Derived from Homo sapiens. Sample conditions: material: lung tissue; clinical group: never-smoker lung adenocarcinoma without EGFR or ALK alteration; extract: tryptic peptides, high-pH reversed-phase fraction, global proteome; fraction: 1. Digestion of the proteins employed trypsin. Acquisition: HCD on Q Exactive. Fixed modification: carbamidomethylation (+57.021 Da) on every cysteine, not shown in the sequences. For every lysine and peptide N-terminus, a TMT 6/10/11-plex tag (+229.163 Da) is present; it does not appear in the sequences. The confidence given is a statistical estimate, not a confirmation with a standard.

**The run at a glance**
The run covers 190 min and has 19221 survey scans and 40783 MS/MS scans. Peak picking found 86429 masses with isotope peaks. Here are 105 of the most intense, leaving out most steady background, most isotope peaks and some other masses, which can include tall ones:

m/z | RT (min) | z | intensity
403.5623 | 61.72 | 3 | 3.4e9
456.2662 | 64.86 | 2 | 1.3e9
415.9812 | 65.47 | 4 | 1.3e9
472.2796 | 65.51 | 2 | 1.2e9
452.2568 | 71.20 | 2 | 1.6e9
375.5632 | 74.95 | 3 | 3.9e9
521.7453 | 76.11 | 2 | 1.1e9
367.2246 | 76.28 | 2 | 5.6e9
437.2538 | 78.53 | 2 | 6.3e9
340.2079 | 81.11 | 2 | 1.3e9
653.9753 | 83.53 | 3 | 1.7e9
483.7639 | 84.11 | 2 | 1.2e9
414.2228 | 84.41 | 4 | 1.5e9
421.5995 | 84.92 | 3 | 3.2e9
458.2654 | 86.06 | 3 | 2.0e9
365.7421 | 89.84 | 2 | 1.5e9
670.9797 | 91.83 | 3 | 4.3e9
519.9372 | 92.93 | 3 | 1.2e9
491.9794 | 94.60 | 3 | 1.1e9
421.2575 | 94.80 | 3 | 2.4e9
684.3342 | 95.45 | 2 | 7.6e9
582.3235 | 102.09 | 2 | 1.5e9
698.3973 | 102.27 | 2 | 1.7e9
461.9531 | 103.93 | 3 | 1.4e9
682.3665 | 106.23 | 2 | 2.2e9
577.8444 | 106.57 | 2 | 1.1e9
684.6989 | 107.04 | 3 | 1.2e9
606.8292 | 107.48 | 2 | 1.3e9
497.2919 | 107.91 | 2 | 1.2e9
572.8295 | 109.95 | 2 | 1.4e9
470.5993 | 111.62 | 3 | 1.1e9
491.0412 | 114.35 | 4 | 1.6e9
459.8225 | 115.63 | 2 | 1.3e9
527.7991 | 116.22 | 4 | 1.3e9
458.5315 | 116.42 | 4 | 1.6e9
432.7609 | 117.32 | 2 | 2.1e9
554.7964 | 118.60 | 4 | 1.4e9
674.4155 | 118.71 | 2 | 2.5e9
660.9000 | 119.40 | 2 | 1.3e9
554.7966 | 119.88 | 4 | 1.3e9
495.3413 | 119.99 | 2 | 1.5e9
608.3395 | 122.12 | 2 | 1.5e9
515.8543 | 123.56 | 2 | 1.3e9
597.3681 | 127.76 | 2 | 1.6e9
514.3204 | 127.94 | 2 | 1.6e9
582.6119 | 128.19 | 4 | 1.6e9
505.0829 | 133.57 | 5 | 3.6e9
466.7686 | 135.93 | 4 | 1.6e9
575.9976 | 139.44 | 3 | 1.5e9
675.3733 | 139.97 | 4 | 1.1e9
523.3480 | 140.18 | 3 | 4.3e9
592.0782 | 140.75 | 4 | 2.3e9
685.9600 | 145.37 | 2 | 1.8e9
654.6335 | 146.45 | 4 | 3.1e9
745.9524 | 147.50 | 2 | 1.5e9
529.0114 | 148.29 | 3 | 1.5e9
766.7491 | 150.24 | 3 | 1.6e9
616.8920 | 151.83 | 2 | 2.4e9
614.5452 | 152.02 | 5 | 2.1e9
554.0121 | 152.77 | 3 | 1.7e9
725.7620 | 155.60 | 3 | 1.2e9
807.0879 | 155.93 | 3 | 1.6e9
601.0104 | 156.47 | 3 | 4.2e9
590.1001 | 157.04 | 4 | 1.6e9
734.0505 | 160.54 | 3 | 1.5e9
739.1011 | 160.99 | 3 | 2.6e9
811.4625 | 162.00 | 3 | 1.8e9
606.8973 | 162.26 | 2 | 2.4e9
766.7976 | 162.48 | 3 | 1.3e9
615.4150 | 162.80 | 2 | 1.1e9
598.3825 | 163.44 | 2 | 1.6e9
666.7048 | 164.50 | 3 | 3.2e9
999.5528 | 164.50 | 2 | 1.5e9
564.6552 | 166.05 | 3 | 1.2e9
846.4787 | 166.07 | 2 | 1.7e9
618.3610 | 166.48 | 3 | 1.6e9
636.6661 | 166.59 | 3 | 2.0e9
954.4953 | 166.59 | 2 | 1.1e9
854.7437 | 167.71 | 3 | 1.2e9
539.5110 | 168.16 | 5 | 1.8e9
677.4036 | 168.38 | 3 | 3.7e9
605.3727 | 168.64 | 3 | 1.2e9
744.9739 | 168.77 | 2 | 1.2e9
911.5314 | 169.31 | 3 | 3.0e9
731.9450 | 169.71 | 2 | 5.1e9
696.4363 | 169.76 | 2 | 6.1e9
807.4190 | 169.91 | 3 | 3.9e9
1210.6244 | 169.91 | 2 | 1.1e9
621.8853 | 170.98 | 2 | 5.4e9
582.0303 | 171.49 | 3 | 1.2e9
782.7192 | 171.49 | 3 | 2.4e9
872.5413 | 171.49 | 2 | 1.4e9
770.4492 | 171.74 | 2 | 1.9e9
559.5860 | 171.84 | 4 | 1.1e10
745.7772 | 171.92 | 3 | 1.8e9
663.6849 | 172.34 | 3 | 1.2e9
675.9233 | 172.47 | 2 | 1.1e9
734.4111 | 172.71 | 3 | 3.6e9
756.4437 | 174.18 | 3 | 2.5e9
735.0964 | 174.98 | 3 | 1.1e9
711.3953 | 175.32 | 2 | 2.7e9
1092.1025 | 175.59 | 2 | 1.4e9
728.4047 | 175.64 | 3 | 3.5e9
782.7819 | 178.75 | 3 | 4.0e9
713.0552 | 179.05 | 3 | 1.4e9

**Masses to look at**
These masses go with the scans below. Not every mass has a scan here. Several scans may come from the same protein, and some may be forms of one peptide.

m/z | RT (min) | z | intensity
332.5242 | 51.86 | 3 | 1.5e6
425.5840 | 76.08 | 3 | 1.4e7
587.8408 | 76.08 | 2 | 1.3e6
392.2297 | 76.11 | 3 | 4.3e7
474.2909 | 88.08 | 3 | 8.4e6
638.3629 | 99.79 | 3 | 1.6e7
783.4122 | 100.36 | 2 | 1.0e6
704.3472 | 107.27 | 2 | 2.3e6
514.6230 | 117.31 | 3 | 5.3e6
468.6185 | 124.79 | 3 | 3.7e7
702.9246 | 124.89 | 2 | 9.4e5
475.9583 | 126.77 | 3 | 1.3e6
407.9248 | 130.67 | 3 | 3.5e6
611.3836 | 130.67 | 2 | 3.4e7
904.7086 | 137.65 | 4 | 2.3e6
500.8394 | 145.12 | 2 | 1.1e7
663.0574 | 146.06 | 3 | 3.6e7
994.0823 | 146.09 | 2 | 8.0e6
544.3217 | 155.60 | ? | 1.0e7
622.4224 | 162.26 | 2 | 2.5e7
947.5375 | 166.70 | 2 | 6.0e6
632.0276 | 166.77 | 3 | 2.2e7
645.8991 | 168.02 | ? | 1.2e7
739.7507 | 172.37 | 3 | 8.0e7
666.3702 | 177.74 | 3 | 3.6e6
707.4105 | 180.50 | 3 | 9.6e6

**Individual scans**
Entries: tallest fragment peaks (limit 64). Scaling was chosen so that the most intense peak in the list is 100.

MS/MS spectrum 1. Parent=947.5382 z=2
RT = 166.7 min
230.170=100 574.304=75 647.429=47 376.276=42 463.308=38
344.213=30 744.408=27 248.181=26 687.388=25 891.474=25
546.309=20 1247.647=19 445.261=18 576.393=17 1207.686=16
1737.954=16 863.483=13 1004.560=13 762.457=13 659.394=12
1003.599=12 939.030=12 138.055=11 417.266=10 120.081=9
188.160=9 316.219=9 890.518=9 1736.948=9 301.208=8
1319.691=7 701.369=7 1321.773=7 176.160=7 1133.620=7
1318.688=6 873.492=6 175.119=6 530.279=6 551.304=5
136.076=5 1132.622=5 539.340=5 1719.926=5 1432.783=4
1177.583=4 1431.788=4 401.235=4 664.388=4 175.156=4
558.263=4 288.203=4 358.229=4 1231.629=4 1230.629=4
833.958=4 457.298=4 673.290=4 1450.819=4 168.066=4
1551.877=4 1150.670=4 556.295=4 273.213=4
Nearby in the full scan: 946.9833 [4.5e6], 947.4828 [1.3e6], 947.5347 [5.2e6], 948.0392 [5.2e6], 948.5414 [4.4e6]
Ions assigned:
* 376.28 = y1
* 463.31 = y2
* 576.39 = y3
* 647.43 = y4
* 762.46 = y5
* 890.52 = y6
* 1003.60 = y7
* 1150.67 = y8
* 1207.69 = y9
* 344.21 = b1
* 445.26 = b2
* 574.30 = b3
* 687.39 = b4
* 744.41 = b5
* 891.47 = b6
* 1004.56 = b7
* 1132.62 = b8
* 1247.65 = b9
* 1318.69 = b10
* 873.49 = y6-17
* 1432.78 = y11-17
* 556.30 = b3-18
* 1230.63 = b9-17
* 316.22 = a1
* 417.27 = a2
* 546.31 = a3
* 659.39 = a4
* 863.48 = a6
* 939.03 = prec-17^2
* 120.08 = imm. F
* 230.17 = tag ion
* 1133.62 = b8 iso1
* 1231.63 = b9-17 iso1
* 1319.69 = b10 iso1
Top hit: NTEIGFLQDALSK - 0.99

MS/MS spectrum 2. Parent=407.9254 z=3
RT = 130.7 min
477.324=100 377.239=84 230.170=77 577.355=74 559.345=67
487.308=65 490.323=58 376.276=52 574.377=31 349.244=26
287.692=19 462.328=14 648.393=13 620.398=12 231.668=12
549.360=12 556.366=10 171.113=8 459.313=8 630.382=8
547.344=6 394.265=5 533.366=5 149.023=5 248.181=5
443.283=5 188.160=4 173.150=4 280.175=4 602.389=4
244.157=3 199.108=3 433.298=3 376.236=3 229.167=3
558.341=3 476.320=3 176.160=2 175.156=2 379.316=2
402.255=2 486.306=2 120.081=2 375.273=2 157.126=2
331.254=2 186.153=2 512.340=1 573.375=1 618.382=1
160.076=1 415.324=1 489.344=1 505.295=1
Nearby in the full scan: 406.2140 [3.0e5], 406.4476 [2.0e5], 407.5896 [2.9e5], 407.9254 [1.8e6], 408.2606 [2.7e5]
Ions assigned:
* 376.28 = y1
* 477.32 = y2
* 574.38 = y3
* 287.69 = y3^2
* 377.24 = b1
* 490.32 = b2
* 577.36 = b3
* 648.39 = b4
* 459.31 = y2-18
* 556.37 = y3-18
* 559.35 = b3-18
* 630.38 = b4-18
* 349.24 = a1
* 462.33 = a2
* 549.36 = a3
* 620.40 = a4
* 171.11 = internal PT-28
* 199.11 = internal PT
* 120.08 = imm. F
* 230.17 = tag ion
Top hit: FISAPTK - 0.99

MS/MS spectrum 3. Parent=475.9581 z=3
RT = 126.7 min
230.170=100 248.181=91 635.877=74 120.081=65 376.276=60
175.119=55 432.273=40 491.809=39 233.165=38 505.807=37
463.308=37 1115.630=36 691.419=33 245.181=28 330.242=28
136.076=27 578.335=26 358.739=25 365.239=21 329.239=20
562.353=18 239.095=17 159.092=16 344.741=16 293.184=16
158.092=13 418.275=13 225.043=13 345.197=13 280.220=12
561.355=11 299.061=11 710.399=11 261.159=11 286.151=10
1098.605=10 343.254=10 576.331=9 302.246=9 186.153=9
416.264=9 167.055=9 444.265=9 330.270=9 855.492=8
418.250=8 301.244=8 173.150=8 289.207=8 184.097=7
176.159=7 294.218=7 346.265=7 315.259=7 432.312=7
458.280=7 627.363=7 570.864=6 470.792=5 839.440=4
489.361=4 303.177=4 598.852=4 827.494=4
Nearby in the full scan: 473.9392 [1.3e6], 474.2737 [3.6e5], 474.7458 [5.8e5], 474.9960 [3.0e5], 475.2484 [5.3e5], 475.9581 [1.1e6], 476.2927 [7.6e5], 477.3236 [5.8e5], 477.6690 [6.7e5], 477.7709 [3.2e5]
Ions assigned:
* 175.12 = y1
* 303.18 = y2
* 416.26 = y3
* 710.40 = y5
* 839.44 = y6
* 294.22 = b1^2
* 358.74 = b2^2
* 432.27 = b3^2
* 505.81 = b4^2
* 562.35 = b5^2
* 158.09 = y1-17
* 286.15 = y2-17
* 120.08 = imm. F
* 230.17 = tag ion
Top hit: KEFFLQR - 0.99

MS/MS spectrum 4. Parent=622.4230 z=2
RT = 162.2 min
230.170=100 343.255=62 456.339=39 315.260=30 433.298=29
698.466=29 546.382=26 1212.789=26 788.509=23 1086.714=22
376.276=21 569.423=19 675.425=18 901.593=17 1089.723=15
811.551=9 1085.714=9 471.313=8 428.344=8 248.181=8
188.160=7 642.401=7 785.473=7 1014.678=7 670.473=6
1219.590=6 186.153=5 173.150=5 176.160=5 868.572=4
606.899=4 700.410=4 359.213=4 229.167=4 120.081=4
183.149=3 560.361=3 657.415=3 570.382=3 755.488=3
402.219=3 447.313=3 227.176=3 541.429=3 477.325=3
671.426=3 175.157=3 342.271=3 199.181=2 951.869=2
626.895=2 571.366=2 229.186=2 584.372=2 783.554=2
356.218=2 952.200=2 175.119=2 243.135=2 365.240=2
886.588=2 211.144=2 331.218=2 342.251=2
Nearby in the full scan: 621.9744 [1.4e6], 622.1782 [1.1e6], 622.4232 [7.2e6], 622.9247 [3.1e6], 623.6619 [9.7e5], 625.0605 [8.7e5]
Ions assigned:
* 376.28 = y1
* 433.30 = y2
* 546.38 = y3
* 675.43 = y4
* 788.51 = y5
* 901.59 = y6
* 343.26 = b1
* 456.34 = b2
* 569.42 = b3
* 698.47 = b4
* 811.55 = b5
* 868.57 = b6
* 657.42 = y4-18
* 315.26 = a1
* 428.34 = a2
* 541.43 = a3
* 670.47 = a4
* 783.55 = a5
* 199.18 = internal IL-28
* 227.18 = internal IL
* 243.14 = internal LE
* 356.22 = internal ILE
* 230.17 = tag ion
Top hit: LILELGK - 0.99

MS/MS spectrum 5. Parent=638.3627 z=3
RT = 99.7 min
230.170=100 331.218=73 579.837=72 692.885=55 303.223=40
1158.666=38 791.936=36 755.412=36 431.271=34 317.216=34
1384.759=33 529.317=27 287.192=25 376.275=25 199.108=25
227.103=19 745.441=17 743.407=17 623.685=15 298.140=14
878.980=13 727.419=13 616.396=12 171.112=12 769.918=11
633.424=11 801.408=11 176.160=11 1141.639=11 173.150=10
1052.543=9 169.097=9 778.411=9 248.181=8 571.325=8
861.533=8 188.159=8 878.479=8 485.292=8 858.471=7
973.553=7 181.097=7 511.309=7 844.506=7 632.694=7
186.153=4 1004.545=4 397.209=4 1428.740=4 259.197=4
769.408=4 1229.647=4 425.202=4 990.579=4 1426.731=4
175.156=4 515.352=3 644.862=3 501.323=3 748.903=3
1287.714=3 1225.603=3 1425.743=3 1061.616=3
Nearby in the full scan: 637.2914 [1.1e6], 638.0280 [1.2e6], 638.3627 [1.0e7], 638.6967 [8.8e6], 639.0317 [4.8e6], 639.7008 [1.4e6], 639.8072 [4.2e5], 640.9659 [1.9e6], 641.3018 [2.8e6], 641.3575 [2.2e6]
Ions assigned:
* 376.28 = y1
* 633.42 = y3
* 317.22 = y3^2
* 861.53 = y5
* 431.27 = y5^2
* 990.58 = y6
* 1061.62 = y7
* 1158.67 = y8
* 579.84 = y8^2
* 1287.71 = y9
* 1384.76 = y10
* 692.89 = y10^2
* 743.41 = y11^2
* 791.94 = y12^2
* 331.22 = b1
* 529.32 = b3
* 755.41 = b5
* 1052.54 = b8
* 769.41 = b12^2
* 515.35 = y2-17
* 616.40 = y3-17
* 745.44 = y4-17
* 844.51 = y5-17
* 973.55 = y6-17
* 1141.64 = y8-17
* 571.33 = y8-17^2
* 511.31 = b3-18
* 303.22 = a1
* 501.32 = a3
* 727.42 = a5
* 169.10 = internal PA
* 171.11 = internal PT-28
* 181.10 = internal PT-18
* 199.11 = internal PT
* 227.10 = internal PE
* 298.14 = internal EPA
* 397.21 = internal PAEV
* 425.20 = internal PTPE
* 230.17 = tag ion
Top hit: TPTPEPAEVETRK - 0.99

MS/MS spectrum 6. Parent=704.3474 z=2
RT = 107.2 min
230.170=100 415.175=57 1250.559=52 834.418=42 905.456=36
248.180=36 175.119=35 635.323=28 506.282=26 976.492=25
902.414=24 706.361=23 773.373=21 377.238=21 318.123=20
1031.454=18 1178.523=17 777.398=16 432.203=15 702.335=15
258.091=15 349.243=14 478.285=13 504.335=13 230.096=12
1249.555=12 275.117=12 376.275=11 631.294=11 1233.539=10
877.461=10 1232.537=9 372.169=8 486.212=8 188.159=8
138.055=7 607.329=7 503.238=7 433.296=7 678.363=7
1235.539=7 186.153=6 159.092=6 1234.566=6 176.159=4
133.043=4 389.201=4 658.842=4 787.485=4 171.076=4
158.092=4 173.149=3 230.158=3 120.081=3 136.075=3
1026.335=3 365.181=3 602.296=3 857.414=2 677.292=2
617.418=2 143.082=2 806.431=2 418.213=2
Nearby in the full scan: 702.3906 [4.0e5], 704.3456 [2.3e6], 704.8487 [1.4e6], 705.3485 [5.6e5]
Ions assigned:
* 175.12 = y1
* 432.20 = y3
* 503.24 = y4
* 631.29 = y6
* 702.34 = y7
* 773.37 = y8
* 902.41 = y9
* 1031.45 = y10
* 377.24 = b1
* 506.28 = b2
* 635.32 = b3
* 706.36 = b4
* 777.40 = b5
* 834.42 = b6
* 905.46 = b7
* 976.49 = b8
* 158.09 = y1-17
* 318.12 = y2-17
* 415.18 = y3-17
* 486.21 = y4-17
* 349.24 = a1
* 478.29 = a2
* 607.33 = a3
* 678.36 = a4
* 877.46 = a7
* 143.08 = internal AA
* 230.10 = internal PC-28
* 258.09 = internal PC
* 120.08 = imm. F
* 133.04 = imm. C(cam)
* 230.17 = tag ion
Top hit: FEEAAGAAPCR - 0.99

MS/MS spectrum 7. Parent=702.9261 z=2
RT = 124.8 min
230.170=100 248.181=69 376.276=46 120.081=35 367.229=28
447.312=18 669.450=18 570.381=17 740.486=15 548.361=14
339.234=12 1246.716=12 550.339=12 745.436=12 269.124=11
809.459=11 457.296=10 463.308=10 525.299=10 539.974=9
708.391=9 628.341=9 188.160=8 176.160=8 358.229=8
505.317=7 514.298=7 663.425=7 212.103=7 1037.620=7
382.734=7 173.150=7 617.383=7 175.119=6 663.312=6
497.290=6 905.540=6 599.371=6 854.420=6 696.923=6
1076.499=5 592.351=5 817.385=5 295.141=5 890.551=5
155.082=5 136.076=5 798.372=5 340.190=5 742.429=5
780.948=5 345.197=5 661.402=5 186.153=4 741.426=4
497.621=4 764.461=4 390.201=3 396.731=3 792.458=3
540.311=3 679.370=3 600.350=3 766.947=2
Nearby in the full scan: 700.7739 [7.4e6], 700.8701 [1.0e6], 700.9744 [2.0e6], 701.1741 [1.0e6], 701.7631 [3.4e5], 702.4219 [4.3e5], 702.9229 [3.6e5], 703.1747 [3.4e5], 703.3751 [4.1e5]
Ions assigned:
* 376.28 = y1
* 463.31 = y2
* 550.34 = y3
* 663.43 = y4
* 890.55 = y6
* 1037.62 = y7
* 367.23 = b1
* 514.30 = b2
* 628.34 = b3
* 741.43 = b4
* 339.23 = a1
* 600.35 = a3
* 120.08 = imm. F
* 230.17 = tag ion
* 742.43 = b4 iso1
Top hit: HFNLLSSK as its M+1 isotope - 0.99

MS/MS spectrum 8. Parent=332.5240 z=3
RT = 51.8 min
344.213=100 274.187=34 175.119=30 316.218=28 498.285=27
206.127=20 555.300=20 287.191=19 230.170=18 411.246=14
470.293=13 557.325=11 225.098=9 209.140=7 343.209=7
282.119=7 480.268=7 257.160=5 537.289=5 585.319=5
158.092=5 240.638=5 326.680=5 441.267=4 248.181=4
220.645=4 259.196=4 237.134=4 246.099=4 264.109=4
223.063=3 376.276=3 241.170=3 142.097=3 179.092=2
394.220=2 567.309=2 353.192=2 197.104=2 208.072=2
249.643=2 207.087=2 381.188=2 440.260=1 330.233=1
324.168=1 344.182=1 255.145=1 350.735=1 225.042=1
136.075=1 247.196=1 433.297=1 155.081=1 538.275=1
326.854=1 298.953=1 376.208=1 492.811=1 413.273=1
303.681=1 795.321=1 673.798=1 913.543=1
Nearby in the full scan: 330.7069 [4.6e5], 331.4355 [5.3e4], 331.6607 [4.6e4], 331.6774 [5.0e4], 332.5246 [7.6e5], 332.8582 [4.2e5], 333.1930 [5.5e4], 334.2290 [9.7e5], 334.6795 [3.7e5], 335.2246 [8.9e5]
Ions assigned:
* 175.12 = y1
* 274.19 = y2
* 411.25 = y3
* 206.13 = y3^2
* 249.64 = y4^2
* 555.30 = y5
* 326.68 = y6^2
* 287.19 = b1
* 344.21 = b2
* 441.27 = b3
* 498.29 = b4
* 585.32 = b5
* 158.09 = y1-17
* 257.16 = y2-17
* 394.22 = y3-17
* 480.27 = y4-18
* 240.64 = y4-18^2
* 537.29 = y5-18
* 538.28 = y5-17
* 567.31 = b5-18
* 259.20 = a1
* 316.22 = a2
* 413.27 = a3
* 470.29 = a4
* 557.33 = a5
* 155.08 = internal GP
* 197.10 = internal SH-28
* 207.09 = internal SH-18
* 209.14 = internal HV-28
* 225.10 = internal SH
* 237.13 = internal HV
* 264.11 = internal GSH-18
* 282.12 = internal GSH
* 324.17 = internal SHV
* 381.19 = internal GSHV
* 230.17 = tag ion
Top hit: GGPGSHVR - 0.99

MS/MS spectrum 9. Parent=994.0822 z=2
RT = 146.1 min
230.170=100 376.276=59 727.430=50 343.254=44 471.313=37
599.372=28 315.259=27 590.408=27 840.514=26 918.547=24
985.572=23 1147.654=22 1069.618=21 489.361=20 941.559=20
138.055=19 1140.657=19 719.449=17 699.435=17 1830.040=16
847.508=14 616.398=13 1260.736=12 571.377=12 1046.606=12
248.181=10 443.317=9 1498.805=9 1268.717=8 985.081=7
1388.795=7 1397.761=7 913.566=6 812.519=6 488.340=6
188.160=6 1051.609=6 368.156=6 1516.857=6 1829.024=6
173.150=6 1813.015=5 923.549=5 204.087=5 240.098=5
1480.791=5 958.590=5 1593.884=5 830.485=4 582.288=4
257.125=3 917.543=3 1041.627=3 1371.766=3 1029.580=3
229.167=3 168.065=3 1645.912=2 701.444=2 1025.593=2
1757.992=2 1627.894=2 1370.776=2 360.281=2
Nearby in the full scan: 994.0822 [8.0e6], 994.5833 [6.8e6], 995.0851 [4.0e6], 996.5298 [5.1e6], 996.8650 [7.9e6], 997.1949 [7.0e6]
Ions assigned:
* 376.28 = y1
* 489.36 = y2
* 590.41 = y3
* 719.45 = y4
* 847.51 = y5
* 918.55 = y6
* 1046.61 = y7
* 1147.65 = y8
* 1260.74 = y9
* 1388.80 = y10
* 1516.86 = y11
* 343.25 = b1
* 471.31 = b2
* 599.37 = b3
* 727.43 = b4
* 840.51 = b5
* 941.56 = b6
* 1069.62 = b7
* 1140.66 = b8
* 1268.72 = b9
* 1397.76 = b10
* 1498.81 = b11
* 701.44 = y4-18
* 830.49 = y5-17
* 1029.58 = y7-17
* 1370.78 = y10-18
* 1371.77 = y10-17
* 1627.89 = y12-17
* 923.55 = b6-18
* 1051.61 = b7-18
* 1480.79 = b11-18
* 1593.88 = b12-18
* 315.26 = a1
* 443.32 = a2
* 571.38 = a3
* 699.44 = a4
* 812.52 = a5
* 913.57 = a6
* 1041.63 = a7
* 985.08 = prec-18^2
* 985.57 = prec-17^2
* 257.13 = internal QQ
* 230.17 = tag ion
Top hit: LQQQLTQAQETLK - 0.99

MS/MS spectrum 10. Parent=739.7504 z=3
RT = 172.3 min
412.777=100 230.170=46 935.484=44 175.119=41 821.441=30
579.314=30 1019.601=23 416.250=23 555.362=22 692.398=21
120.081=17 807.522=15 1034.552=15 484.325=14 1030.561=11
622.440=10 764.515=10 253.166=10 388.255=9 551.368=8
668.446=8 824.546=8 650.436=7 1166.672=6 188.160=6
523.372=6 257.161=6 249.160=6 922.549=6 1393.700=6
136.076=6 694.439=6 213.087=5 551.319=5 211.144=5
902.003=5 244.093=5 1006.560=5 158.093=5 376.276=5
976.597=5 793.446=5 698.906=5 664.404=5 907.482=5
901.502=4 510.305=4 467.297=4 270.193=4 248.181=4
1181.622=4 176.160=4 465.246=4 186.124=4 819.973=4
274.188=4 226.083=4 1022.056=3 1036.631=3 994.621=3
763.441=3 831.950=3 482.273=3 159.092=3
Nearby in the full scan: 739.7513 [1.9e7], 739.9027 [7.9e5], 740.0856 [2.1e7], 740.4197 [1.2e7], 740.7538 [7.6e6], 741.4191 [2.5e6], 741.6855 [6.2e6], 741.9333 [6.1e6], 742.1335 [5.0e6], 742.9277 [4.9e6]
Ions assigned:
* 175.12 = y1
* 274.19 = y2
* 484.33 = y4
* 555.36 = y5
* 824.55 = y7
* 412.78 = y7^2
* 1036.63 = y9
* 698.91 = y12^2
* 819.97 = y14^2
* 901.50 = y15^2
* 416.25 = b1
* 579.31 = b2
* 692.40 = b3
* 821.44 = b4
* 935.48 = b5
* 1034.55 = b6
* 1181.62 = b7
* 1393.70 = b9
* 831.95 = b11^2
* 158.09 = y1-17
* 257.16 = y2-17
* 467.30 = y4-17
* 694.44 = y6-17
* 807.52 = y7-17
* 922.55 = y8-17
* 1019.60 = y9-17
* 510.31 = y9-17^2
* 1166.67 = y10-17
* 907.48 = b13-17^2
* 388.26 = a1
* 551.32 = a2
* 664.40 = a3
* 793.45 = a4
* 1006.56 = a6
* 211.14 = internal PI
* 213.09 = internal PD
* 226.08 = internal EN-18
* 244.09 = internal EN
* 270.19 = internal LR
* 482.27 = internal PDLR
* 120.08 = imm. F
* 136.08 = imm. Y
* 159.09 = imm. W
* 230.17 = tag ion
* 902.00 = y15^2 iso1
Top hit: WYLENVFPDLRAPIVR - 0.99

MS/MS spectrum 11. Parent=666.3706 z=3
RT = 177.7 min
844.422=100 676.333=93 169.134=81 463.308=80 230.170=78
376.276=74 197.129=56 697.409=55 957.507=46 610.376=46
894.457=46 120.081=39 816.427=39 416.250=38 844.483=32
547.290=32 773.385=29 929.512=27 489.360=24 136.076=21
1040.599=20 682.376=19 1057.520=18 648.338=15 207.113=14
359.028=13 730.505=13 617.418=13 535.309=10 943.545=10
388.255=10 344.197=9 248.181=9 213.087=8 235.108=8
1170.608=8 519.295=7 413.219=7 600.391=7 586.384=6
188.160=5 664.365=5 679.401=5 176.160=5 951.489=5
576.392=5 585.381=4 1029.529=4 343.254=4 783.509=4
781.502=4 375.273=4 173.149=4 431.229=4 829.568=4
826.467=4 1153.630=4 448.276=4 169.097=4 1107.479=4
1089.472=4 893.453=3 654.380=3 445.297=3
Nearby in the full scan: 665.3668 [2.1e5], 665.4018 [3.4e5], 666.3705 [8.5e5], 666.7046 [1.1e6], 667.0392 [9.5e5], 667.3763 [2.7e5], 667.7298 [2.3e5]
Ions assigned:
* 376.28 = y1
* 463.31 = y2
* 610.38 = y3
* 697.41 = y4
* 844.48 = y5
* 943.55 = y6
* 1040.60 = y7
* 416.25 = b1
* 547.29 = b2
* 676.33 = b3
* 773.39 = b4
* 844.42 = b5
* 957.51 = b6
* 1153.63 = b8
* 445.30 = y2-18
* 679.40 = y4-18
* 826.47 = y5-18
* 388.26 = a1
* 519.30 = a2
* 648.34 = a3
* 816.43 = a5
* 929.51 = a6
* 169.10 = internal PA
* 169.13 = internal PV-28
* 197.13 = internal PV
* 207.11 = internal FS-28
* 235.11 = internal FS
* 344.20 = internal PVF
* 431.23 = internal PVFS
* 120.08 = imm. F
* 230.17 = tag ion
Top hit: WMEPAIPVFSFSK - 0.99

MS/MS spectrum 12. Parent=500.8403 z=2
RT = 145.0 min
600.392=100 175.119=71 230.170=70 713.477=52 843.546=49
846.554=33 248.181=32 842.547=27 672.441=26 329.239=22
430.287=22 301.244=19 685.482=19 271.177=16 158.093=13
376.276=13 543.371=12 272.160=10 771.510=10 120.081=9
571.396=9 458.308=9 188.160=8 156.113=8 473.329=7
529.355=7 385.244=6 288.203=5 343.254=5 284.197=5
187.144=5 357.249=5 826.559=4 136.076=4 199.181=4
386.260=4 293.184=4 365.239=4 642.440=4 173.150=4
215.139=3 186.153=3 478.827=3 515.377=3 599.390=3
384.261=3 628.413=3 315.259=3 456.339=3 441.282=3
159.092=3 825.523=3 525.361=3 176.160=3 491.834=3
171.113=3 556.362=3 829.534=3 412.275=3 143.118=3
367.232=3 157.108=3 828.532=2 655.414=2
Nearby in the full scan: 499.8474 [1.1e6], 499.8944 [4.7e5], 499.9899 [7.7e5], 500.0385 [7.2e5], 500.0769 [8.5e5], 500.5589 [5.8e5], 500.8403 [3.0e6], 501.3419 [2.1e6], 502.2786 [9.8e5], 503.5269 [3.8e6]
Ions assigned:
* 175.12 = y1
* 288.20 = y2
* 458.31 = y4
* 571.40 = y5
* 672.44 = y6
* 329.24 = b1
* 430.29 = b2
* 543.37 = b3
* 600.39 = b4
* 713.48 = b5
* 826.56 = b6
* 157.11 = y1-18
* 158.09 = y1-17
* 271.18 = y2-17
* 384.26 = y3-17
* 441.28 = y4-17
* 655.41 = y6-17
* 412.28 = b2-18
* 525.36 = b3-18
* 301.24 = a1
* 515.38 = a3
* 685.48 = a5
* 491.83 = prec-18^2
* 143.12 = internal LG-28
* 171.11 = internal LG
* 187.14 = internal TL-28
* 215.14 = internal TL
* 272.16 = internal TLG
* 284.20 = internal LGL
* 385.24 = internal TLGL
* 230.17 = tag ion
Top hit: VTLGLIR - 0.99

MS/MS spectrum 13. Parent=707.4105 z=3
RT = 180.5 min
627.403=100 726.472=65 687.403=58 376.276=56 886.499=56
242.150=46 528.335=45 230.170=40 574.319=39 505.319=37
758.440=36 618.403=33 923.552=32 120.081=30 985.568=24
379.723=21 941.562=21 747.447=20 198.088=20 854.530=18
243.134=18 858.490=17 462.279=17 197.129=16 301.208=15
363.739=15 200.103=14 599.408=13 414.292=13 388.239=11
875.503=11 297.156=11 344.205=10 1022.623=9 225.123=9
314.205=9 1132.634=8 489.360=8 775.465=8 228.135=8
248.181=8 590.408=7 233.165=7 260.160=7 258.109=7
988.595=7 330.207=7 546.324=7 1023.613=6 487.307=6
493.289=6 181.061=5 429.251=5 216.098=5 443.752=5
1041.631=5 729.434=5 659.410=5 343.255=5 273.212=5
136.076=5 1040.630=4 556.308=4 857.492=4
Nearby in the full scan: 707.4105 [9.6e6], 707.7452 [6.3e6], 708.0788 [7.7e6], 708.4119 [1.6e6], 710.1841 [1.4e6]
Ions assigned:
* 376.28 = y1
* 505.32 = y2
* 618.40 = y3
* 747.45 = y4
* 875.50 = y5
* 988.60 = y6
* 301.21 = b1
* 388.24 = b2
* 574.32 = b3
* 687.40 = b4
* 758.44 = b5
* 886.50 = b6
* 985.57 = b7
* 1132.63 = b8
* 487.31 = y2-18
* 729.43 = y4-18
* 857.49 = y5-18
* 429.25 = y5-18^2
* 556.31 = b3-18
* 273.21 = a1
* 546.32 = a3
* 659.41 = a4
* 200.10 = internal AQ
* 225.12 = internal EL-18
* 228.14 = internal QV
* 242.15 = internal LQ
* 243.13 = internal EL
* 258.11 = internal QE
* 120.08 = imm. F
* 230.17 = tag ion
Top hit: ASWIAQVFLQELEK - 0.99

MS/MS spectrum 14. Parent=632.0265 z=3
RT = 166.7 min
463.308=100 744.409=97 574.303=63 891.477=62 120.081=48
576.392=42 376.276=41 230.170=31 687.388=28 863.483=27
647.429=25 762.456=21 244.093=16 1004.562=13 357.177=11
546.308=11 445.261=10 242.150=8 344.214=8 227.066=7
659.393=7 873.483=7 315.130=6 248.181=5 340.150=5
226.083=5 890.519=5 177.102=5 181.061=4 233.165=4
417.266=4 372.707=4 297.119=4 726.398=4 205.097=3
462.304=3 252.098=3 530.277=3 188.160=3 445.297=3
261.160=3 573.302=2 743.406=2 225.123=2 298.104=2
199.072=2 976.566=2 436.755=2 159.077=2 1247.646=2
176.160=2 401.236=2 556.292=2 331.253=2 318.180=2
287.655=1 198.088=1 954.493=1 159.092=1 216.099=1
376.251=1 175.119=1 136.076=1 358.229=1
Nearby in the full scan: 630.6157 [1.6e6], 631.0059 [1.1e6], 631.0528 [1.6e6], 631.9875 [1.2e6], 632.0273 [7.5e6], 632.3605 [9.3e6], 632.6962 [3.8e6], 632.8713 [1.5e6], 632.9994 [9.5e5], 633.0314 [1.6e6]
The same neutral mass as scan 1, at another charge and at about the same time. Recurring here: that scan's b7, b9, y1, y2, y3, y4, y5 and y6.
Ions assigned:
* 376.28 = y1
* 463.31 = y2
* 576.39 = y3
* 647.43 = y4
* 762.46 = y5
* 890.52 = y6
* 344.21 = b1
* 445.26 = b2
* 574.30 = b3
* 687.39 = b4
* 744.41 = b5
* 891.48 = b6
* 1004.56 = b7
* 1247.65 = b9
* 445.30 = y2-18
* 436.76 = y6-18^2
* 556.29 = b3-18
* 726.40 = b5-18
* 417.27 = a2
* 546.31 = a3
* 659.39 = a4
* 863.48 = a6
* 976.57 = a7
* 177.10 = internal GF-28
* 205.10 = internal GF
* 216.10 = internal QD-28
* 233.17 = internal FL-28
* 242.15 = internal LQ
* 244.09 = internal QD
* 261.16 = internal FL
* 315.13 = internal QDA
* 318.18 = internal IGF
* 357.18 = internal LQD
* 120.08 = imm. F
* 230.17 = tag ion
Top hit: NTEIGFLQDALSK - 0.99

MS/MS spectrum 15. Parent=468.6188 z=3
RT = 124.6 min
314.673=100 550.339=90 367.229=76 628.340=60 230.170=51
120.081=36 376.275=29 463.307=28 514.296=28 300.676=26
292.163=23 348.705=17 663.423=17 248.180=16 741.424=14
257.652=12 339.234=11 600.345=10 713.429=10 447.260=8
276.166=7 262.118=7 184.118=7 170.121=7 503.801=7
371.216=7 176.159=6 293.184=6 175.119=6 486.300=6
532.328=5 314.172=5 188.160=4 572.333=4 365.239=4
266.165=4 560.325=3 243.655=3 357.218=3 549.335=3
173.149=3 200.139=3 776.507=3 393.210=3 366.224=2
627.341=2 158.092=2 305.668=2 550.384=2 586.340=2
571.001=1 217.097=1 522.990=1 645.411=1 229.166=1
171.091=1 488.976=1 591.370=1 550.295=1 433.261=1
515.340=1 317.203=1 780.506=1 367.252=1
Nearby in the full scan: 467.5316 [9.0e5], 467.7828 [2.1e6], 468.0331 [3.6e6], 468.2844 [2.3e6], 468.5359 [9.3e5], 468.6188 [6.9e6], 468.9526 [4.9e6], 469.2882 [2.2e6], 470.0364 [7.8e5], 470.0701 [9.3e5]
Ions assigned:
* 376.28 = y1
* 463.31 = y2
* 550.34 = y3
* 663.42 = y4
* 776.51 = y5
* 367.23 = b1
* 184.12 = b1^2
* 514.30 = b2
* 257.65 = b2^2
* 628.34 = b3
* 314.67 = b3^2
* 741.42 = b4
* 371.22 = b4^2
* 532.33 = y3-18
* 645.41 = y4-18
* 305.67 = b3-18^2
* 339.23 = a1
* 486.30 = a2
* 600.35 = a3
* 713.43 = a4
* 262.12 = internal FN
* 120.08 = imm. F
* 230.17 = tag ion
Top hit: HFNLLSSK - 0.99

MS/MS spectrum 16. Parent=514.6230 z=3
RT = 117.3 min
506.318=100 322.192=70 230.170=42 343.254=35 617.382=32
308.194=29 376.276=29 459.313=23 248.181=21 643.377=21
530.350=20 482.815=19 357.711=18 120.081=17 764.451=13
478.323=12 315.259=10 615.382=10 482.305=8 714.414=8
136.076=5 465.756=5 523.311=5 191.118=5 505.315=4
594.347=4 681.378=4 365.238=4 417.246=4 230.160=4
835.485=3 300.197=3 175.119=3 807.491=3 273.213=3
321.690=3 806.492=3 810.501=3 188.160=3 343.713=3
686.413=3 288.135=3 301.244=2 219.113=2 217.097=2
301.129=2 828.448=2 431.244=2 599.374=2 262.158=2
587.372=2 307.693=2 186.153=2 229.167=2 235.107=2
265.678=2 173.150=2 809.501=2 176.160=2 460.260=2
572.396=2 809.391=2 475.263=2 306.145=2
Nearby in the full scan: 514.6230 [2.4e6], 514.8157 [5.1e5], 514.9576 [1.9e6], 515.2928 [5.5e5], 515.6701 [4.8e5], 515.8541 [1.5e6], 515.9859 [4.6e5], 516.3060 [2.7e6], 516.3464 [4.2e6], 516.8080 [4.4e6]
Ions assigned:
* 376.28 = y1
* 523.31 = y2
* 262.16 = y2^2
* 594.35 = y3
* 681.38 = y4
* 828.45 = y5
* 343.25 = b1
* 506.32 = b2
* 643.38 = b3
* 322.19 = b3^2
* 714.41 = b4
* 357.71 = b4^2
* 431.24 = b5^2
* 459.31 = y2-64
* 230.16 = y2-64^2
* 530.35 = y3-64
* 617.38 = y4-64
* 764.45 = y5-64
* 835.49 = y6-64
* 465.76 = b6-18^2
* 315.26 = a1
* 478.32 = a2
* 615.38 = a3
* 191.12 = internal AF-28
* 217.10 = internal FS-18
* 219.11 = internal AF
* 235.11 = internal FS
* 288.14 = internal AFS-18
* 301.13 = internal YH
* 306.15 = internal AFS
* 120.08 = imm. F
* 136.08 = imm. Y
* 230.17 = tag ion
Top hit: LYHAFSAM[Oxidation]K - 0.99

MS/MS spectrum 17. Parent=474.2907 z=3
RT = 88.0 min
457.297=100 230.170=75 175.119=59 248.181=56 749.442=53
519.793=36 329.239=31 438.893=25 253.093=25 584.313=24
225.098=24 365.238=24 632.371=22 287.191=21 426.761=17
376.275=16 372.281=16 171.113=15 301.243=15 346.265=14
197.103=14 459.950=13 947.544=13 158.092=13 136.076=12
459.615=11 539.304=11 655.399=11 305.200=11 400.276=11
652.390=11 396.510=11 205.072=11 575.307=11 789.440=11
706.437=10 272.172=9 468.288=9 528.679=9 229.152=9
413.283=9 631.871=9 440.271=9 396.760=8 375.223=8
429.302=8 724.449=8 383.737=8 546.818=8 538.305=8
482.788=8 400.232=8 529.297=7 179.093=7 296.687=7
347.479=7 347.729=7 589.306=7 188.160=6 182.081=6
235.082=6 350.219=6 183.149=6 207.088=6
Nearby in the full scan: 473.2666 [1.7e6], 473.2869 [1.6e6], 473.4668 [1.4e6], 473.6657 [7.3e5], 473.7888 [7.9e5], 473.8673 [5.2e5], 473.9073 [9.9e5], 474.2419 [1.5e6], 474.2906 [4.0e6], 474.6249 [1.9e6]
Ions assigned:
* 175.12 = y1
* 272.17 = y2
* 400.23 = y3
* 383.74 = y6^2
* 482.79 = y8^2
* 546.82 = y9^2
* 329.24 = b1
* 457.30 = b2
* 655.40 = b4
* 158.09 = y1-17
* 539.30 = y4-17
* 652.39 = y5-17
* 749.44 = y6-17
* 375.22 = y6-17^2
* 947.54 = y8-17
* 538.31 = y9-17^2
* 440.27 = b2-17
* 301.24 = a1
* 429.30 = a2
* 468.29 = prec-18^3
* 230.17 = tag ion
Top hit: VQPTPLRQPR - 0.99

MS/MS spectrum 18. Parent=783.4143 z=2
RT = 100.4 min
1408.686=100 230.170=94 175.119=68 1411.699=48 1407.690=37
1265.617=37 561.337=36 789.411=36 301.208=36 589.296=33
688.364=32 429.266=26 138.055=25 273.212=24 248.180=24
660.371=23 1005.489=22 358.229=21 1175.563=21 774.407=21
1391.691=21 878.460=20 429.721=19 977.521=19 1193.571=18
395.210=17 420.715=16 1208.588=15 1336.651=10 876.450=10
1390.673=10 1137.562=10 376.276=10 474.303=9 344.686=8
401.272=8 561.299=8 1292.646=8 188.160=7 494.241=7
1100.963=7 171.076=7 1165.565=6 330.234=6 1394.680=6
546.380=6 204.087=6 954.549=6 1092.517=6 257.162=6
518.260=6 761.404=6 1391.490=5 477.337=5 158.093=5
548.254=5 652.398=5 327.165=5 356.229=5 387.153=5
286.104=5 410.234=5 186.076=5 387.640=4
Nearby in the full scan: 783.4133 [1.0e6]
Ions assigned:
* 175.12 = y1
* 474.30 = y4
* 561.34 = y5
* 878.46 = y8
* 977.52 = y9
* 1137.56 = y10
* 1208.59 = y11
* 1265.62 = y12
* 301.21 = b1
* 358.23 = b2
* 429.27 = b3
* 589.30 = b4
* 688.36 = b5
* 789.41 = b6
* 876.45 = b7
* 1005.49 = b8
* 1092.52 = b9
* 1193.57 = b10
* 1292.65 = b11
* 1391.69 = b12
* 158.09 = y1-17
* 257.16 = y2-17
* 356.23 = y3-17
* 1175.56 = b10-18
* 273.21 = a1
* 330.23 = a2
* 401.27 = a3
* 561.30 = a4
* 660.37 = a5
* 774.41 = prec-18^2
* 230.17 = tag ion
Top hit: AGACVTSESTVVR - 0.99

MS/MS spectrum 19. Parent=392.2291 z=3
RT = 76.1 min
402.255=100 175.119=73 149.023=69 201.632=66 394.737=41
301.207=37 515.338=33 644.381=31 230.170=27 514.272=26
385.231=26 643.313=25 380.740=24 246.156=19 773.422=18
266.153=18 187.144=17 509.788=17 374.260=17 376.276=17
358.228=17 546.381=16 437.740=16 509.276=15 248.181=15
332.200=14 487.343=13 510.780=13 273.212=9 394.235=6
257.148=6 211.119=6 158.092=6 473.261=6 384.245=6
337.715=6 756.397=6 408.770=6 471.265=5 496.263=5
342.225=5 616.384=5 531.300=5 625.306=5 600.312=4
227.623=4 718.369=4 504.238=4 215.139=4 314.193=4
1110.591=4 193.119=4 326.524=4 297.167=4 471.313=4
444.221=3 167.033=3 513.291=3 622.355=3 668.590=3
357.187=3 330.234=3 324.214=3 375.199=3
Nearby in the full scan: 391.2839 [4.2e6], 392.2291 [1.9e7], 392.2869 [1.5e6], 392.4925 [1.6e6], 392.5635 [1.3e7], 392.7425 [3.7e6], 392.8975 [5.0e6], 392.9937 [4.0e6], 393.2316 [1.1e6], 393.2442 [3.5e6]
Ions assigned:
* 175.12 = y1
* 201.63 = y3^2
* 531.30 = y4
* 266.15 = y4^2
* 437.74 = y7^2
* 301.21 = b1
* 402.26 = b2
* 515.34 = b3
* 644.38 = b4
* 773.42 = b5
* 158.09 = y1-17
* 314.19 = y2-17
* 385.23 = y3-17
* 193.12 = y3-17^2
* 513.29 = y4-18
* 514.27 = y4-17
* 257.15 = y4-18^2
* 643.31 = y5-17
* 756.40 = y6-17
* 384.25 = b2-18
* 273.21 = a1
* 374.26 = a2
* 487.34 = a3
* 616.38 = a4
* 187.14 = internal TL-28
* 215.14 = internal TL
* 357.19 = internal EAR
* 230.17 = tag ion
Top hit: ATLEEARR - 0.99

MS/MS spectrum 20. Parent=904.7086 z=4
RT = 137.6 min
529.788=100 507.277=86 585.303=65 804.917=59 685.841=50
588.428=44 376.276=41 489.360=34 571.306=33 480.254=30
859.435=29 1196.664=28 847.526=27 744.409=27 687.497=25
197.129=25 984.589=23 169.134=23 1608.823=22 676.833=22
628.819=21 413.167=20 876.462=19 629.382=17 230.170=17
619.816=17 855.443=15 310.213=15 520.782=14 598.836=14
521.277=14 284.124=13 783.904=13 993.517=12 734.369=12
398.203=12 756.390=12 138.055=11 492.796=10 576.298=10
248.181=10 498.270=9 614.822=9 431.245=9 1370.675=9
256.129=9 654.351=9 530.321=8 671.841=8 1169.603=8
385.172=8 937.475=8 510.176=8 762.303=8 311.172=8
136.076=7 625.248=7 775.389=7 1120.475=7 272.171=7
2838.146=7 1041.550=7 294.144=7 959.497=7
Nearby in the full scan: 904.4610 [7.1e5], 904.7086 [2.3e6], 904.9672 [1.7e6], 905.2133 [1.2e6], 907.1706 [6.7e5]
Ions assigned:
* 376.28 = y1
* 489.36 = y2
* 588.43 = y3
* 687.50 = y4
* 847.53 = y5
* 984.59 = y6
* 492.80 = y6^2
* 1196.66 = y8
* 598.84 = y8^2
* 756.39 = y11^2
* 1608.82 = y12
* 804.92 = y12^2
* 855.44 = y13^2
* 993.52 = y15^2
* 431.25 = b2
* 629.38 = b4
* 744.41 = b5
* 859.44 = b6
* 654.35 = y9-18^2
* 1370.68 = y22-17^2
* 1169.60 = b9-64
* 256.13 = internal TPG
* 284.12 = internal PGE
* 310.21 = internal PVL
* 311.17 = internal NPV
* 385.17 = internal TPGE
* 398.20 = internal SNPV
* 413.17 = internal PGEE
* 510.18 = internal PDHC
* 625.25 = internal PGEEPD
* 136.08 = imm. Y
* 230.17 = tag ion
Top hit: SNVVDDM[Oxidation]VQSNPVLYTPGEEPDHCVVIK - 0.99

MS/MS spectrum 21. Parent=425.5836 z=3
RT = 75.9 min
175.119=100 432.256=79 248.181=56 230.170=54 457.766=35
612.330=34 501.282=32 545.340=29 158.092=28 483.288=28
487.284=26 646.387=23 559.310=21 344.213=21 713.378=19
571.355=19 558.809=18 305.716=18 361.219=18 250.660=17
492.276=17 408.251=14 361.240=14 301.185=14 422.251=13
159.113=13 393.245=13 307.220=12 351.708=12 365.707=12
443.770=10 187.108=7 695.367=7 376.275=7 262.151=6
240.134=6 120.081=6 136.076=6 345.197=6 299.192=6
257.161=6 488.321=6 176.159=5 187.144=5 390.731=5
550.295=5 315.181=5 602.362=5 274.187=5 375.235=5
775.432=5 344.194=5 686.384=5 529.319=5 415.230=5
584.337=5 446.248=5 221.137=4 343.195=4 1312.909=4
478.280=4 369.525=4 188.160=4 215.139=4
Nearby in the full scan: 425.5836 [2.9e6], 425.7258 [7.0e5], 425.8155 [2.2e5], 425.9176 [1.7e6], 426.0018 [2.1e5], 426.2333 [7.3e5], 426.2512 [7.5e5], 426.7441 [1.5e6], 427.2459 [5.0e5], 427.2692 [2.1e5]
Ions assigned:
* 175.12 = y1
* 274.19 = y2
* 361.22 = y3
* 432.26 = y4
* 545.34 = y5
* 646.39 = y6
* 775.43 = y7
* 344.21 = b1
* 250.66 = b2^2
* 315.18 = b3^2
* 365.71 = b4^2
* 422.25 = b5^2
* 457.77 = b6^2
* 501.28 = b7^2
* 158.09 = y1-17
* 257.16 = y2-17
* 344.19 = y3-17
* 415.23 = y4-17
* 483.29 = b2-17
* 612.33 = b3-17
* 713.38 = b4-17
* 492.28 = b7-18^2
* 159.11 = internal SV-28
* 187.11 = internal SV
* 187.14 = internal TI-28
* 215.14 = internal TI
* 230.17 = tag ion
Top hit: NRETIASVR - 0.99

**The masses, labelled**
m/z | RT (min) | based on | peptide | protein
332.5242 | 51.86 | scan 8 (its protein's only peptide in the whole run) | GGPGSHVR | TRIM3 (rests on one peptide)
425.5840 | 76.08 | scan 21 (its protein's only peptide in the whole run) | NRETIASVR | POLR2D (rests on one peptide)
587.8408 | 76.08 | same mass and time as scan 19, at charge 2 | ATLEEARR | NPEPPS
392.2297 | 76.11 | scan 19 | ATLEEARR | NPEPPS
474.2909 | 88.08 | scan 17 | VQPTPLRQPR | SELENOO
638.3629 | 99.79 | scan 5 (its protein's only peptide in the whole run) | TPTPEPAEVETRK | NRBP1 (rests on one peptide)
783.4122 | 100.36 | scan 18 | AGACVTSESTVVR | SELENOO
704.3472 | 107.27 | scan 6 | FEEAAGAAPCR | TBL2
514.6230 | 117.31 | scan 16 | LYHAFSAM[Oxidation]K | SERPING1
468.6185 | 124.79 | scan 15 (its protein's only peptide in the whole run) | HFNLLSSK | HTATIP2 (rests on one peptide)
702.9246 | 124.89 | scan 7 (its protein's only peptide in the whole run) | HFNLLSSK as its M+1 isotope | HTATIP2 (rests on one peptide)
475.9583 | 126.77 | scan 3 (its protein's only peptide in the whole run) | KEFFLQR | PFAS (rests on one peptide)
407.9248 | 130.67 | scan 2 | FISAPTK | COLGALT1
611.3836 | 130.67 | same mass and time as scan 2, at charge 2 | FISAPTK | COLGALT1
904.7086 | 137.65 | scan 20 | SNVVDDM[Oxidation]VQSNPVLYTPGEEPDHCVVIK | ISYNA1
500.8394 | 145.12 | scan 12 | VTLGLIR | EXOSC3
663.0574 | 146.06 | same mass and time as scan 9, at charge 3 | LQQQLTQAQETLK | TBL2
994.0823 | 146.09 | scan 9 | LQQQLTQAQETLK | TBL2
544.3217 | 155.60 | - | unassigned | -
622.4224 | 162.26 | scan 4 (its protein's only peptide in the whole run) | LILELGK | GCC2 (rests on one peptide)
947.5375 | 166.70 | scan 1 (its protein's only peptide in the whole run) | NTEIGFLQDALSK | DARS2 (rests on one peptide)
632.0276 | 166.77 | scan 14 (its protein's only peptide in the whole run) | NTEIGFLQDALSK | DARS2 (rests on one peptide)
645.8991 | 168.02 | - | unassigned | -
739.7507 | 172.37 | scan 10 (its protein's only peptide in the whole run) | WYLENVFPDLRAPIVR | GALNT5 (rests on one peptide)
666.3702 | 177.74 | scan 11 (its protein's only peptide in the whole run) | WMEPAIPVFSFSK | POGLUT1 (rests on one peptide)
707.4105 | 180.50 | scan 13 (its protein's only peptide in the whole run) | ASWIAQVFLQELEK | TTC7A (rests on one peptide)

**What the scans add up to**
- Scans 6 and 9: 2 peptides of Transducin beta-like protein 2 (TBL2, Q9Y4P3). These scans cover residues 326-336 and 428-440 of its 447 residues.
- Scans 17 and 18: 2 peptides of Protein adenylyltransferase SelO, mitochondrial (SELENOO, Q9BVL4). These scans cover residues 85-94 and 216-228 of its 669 residues.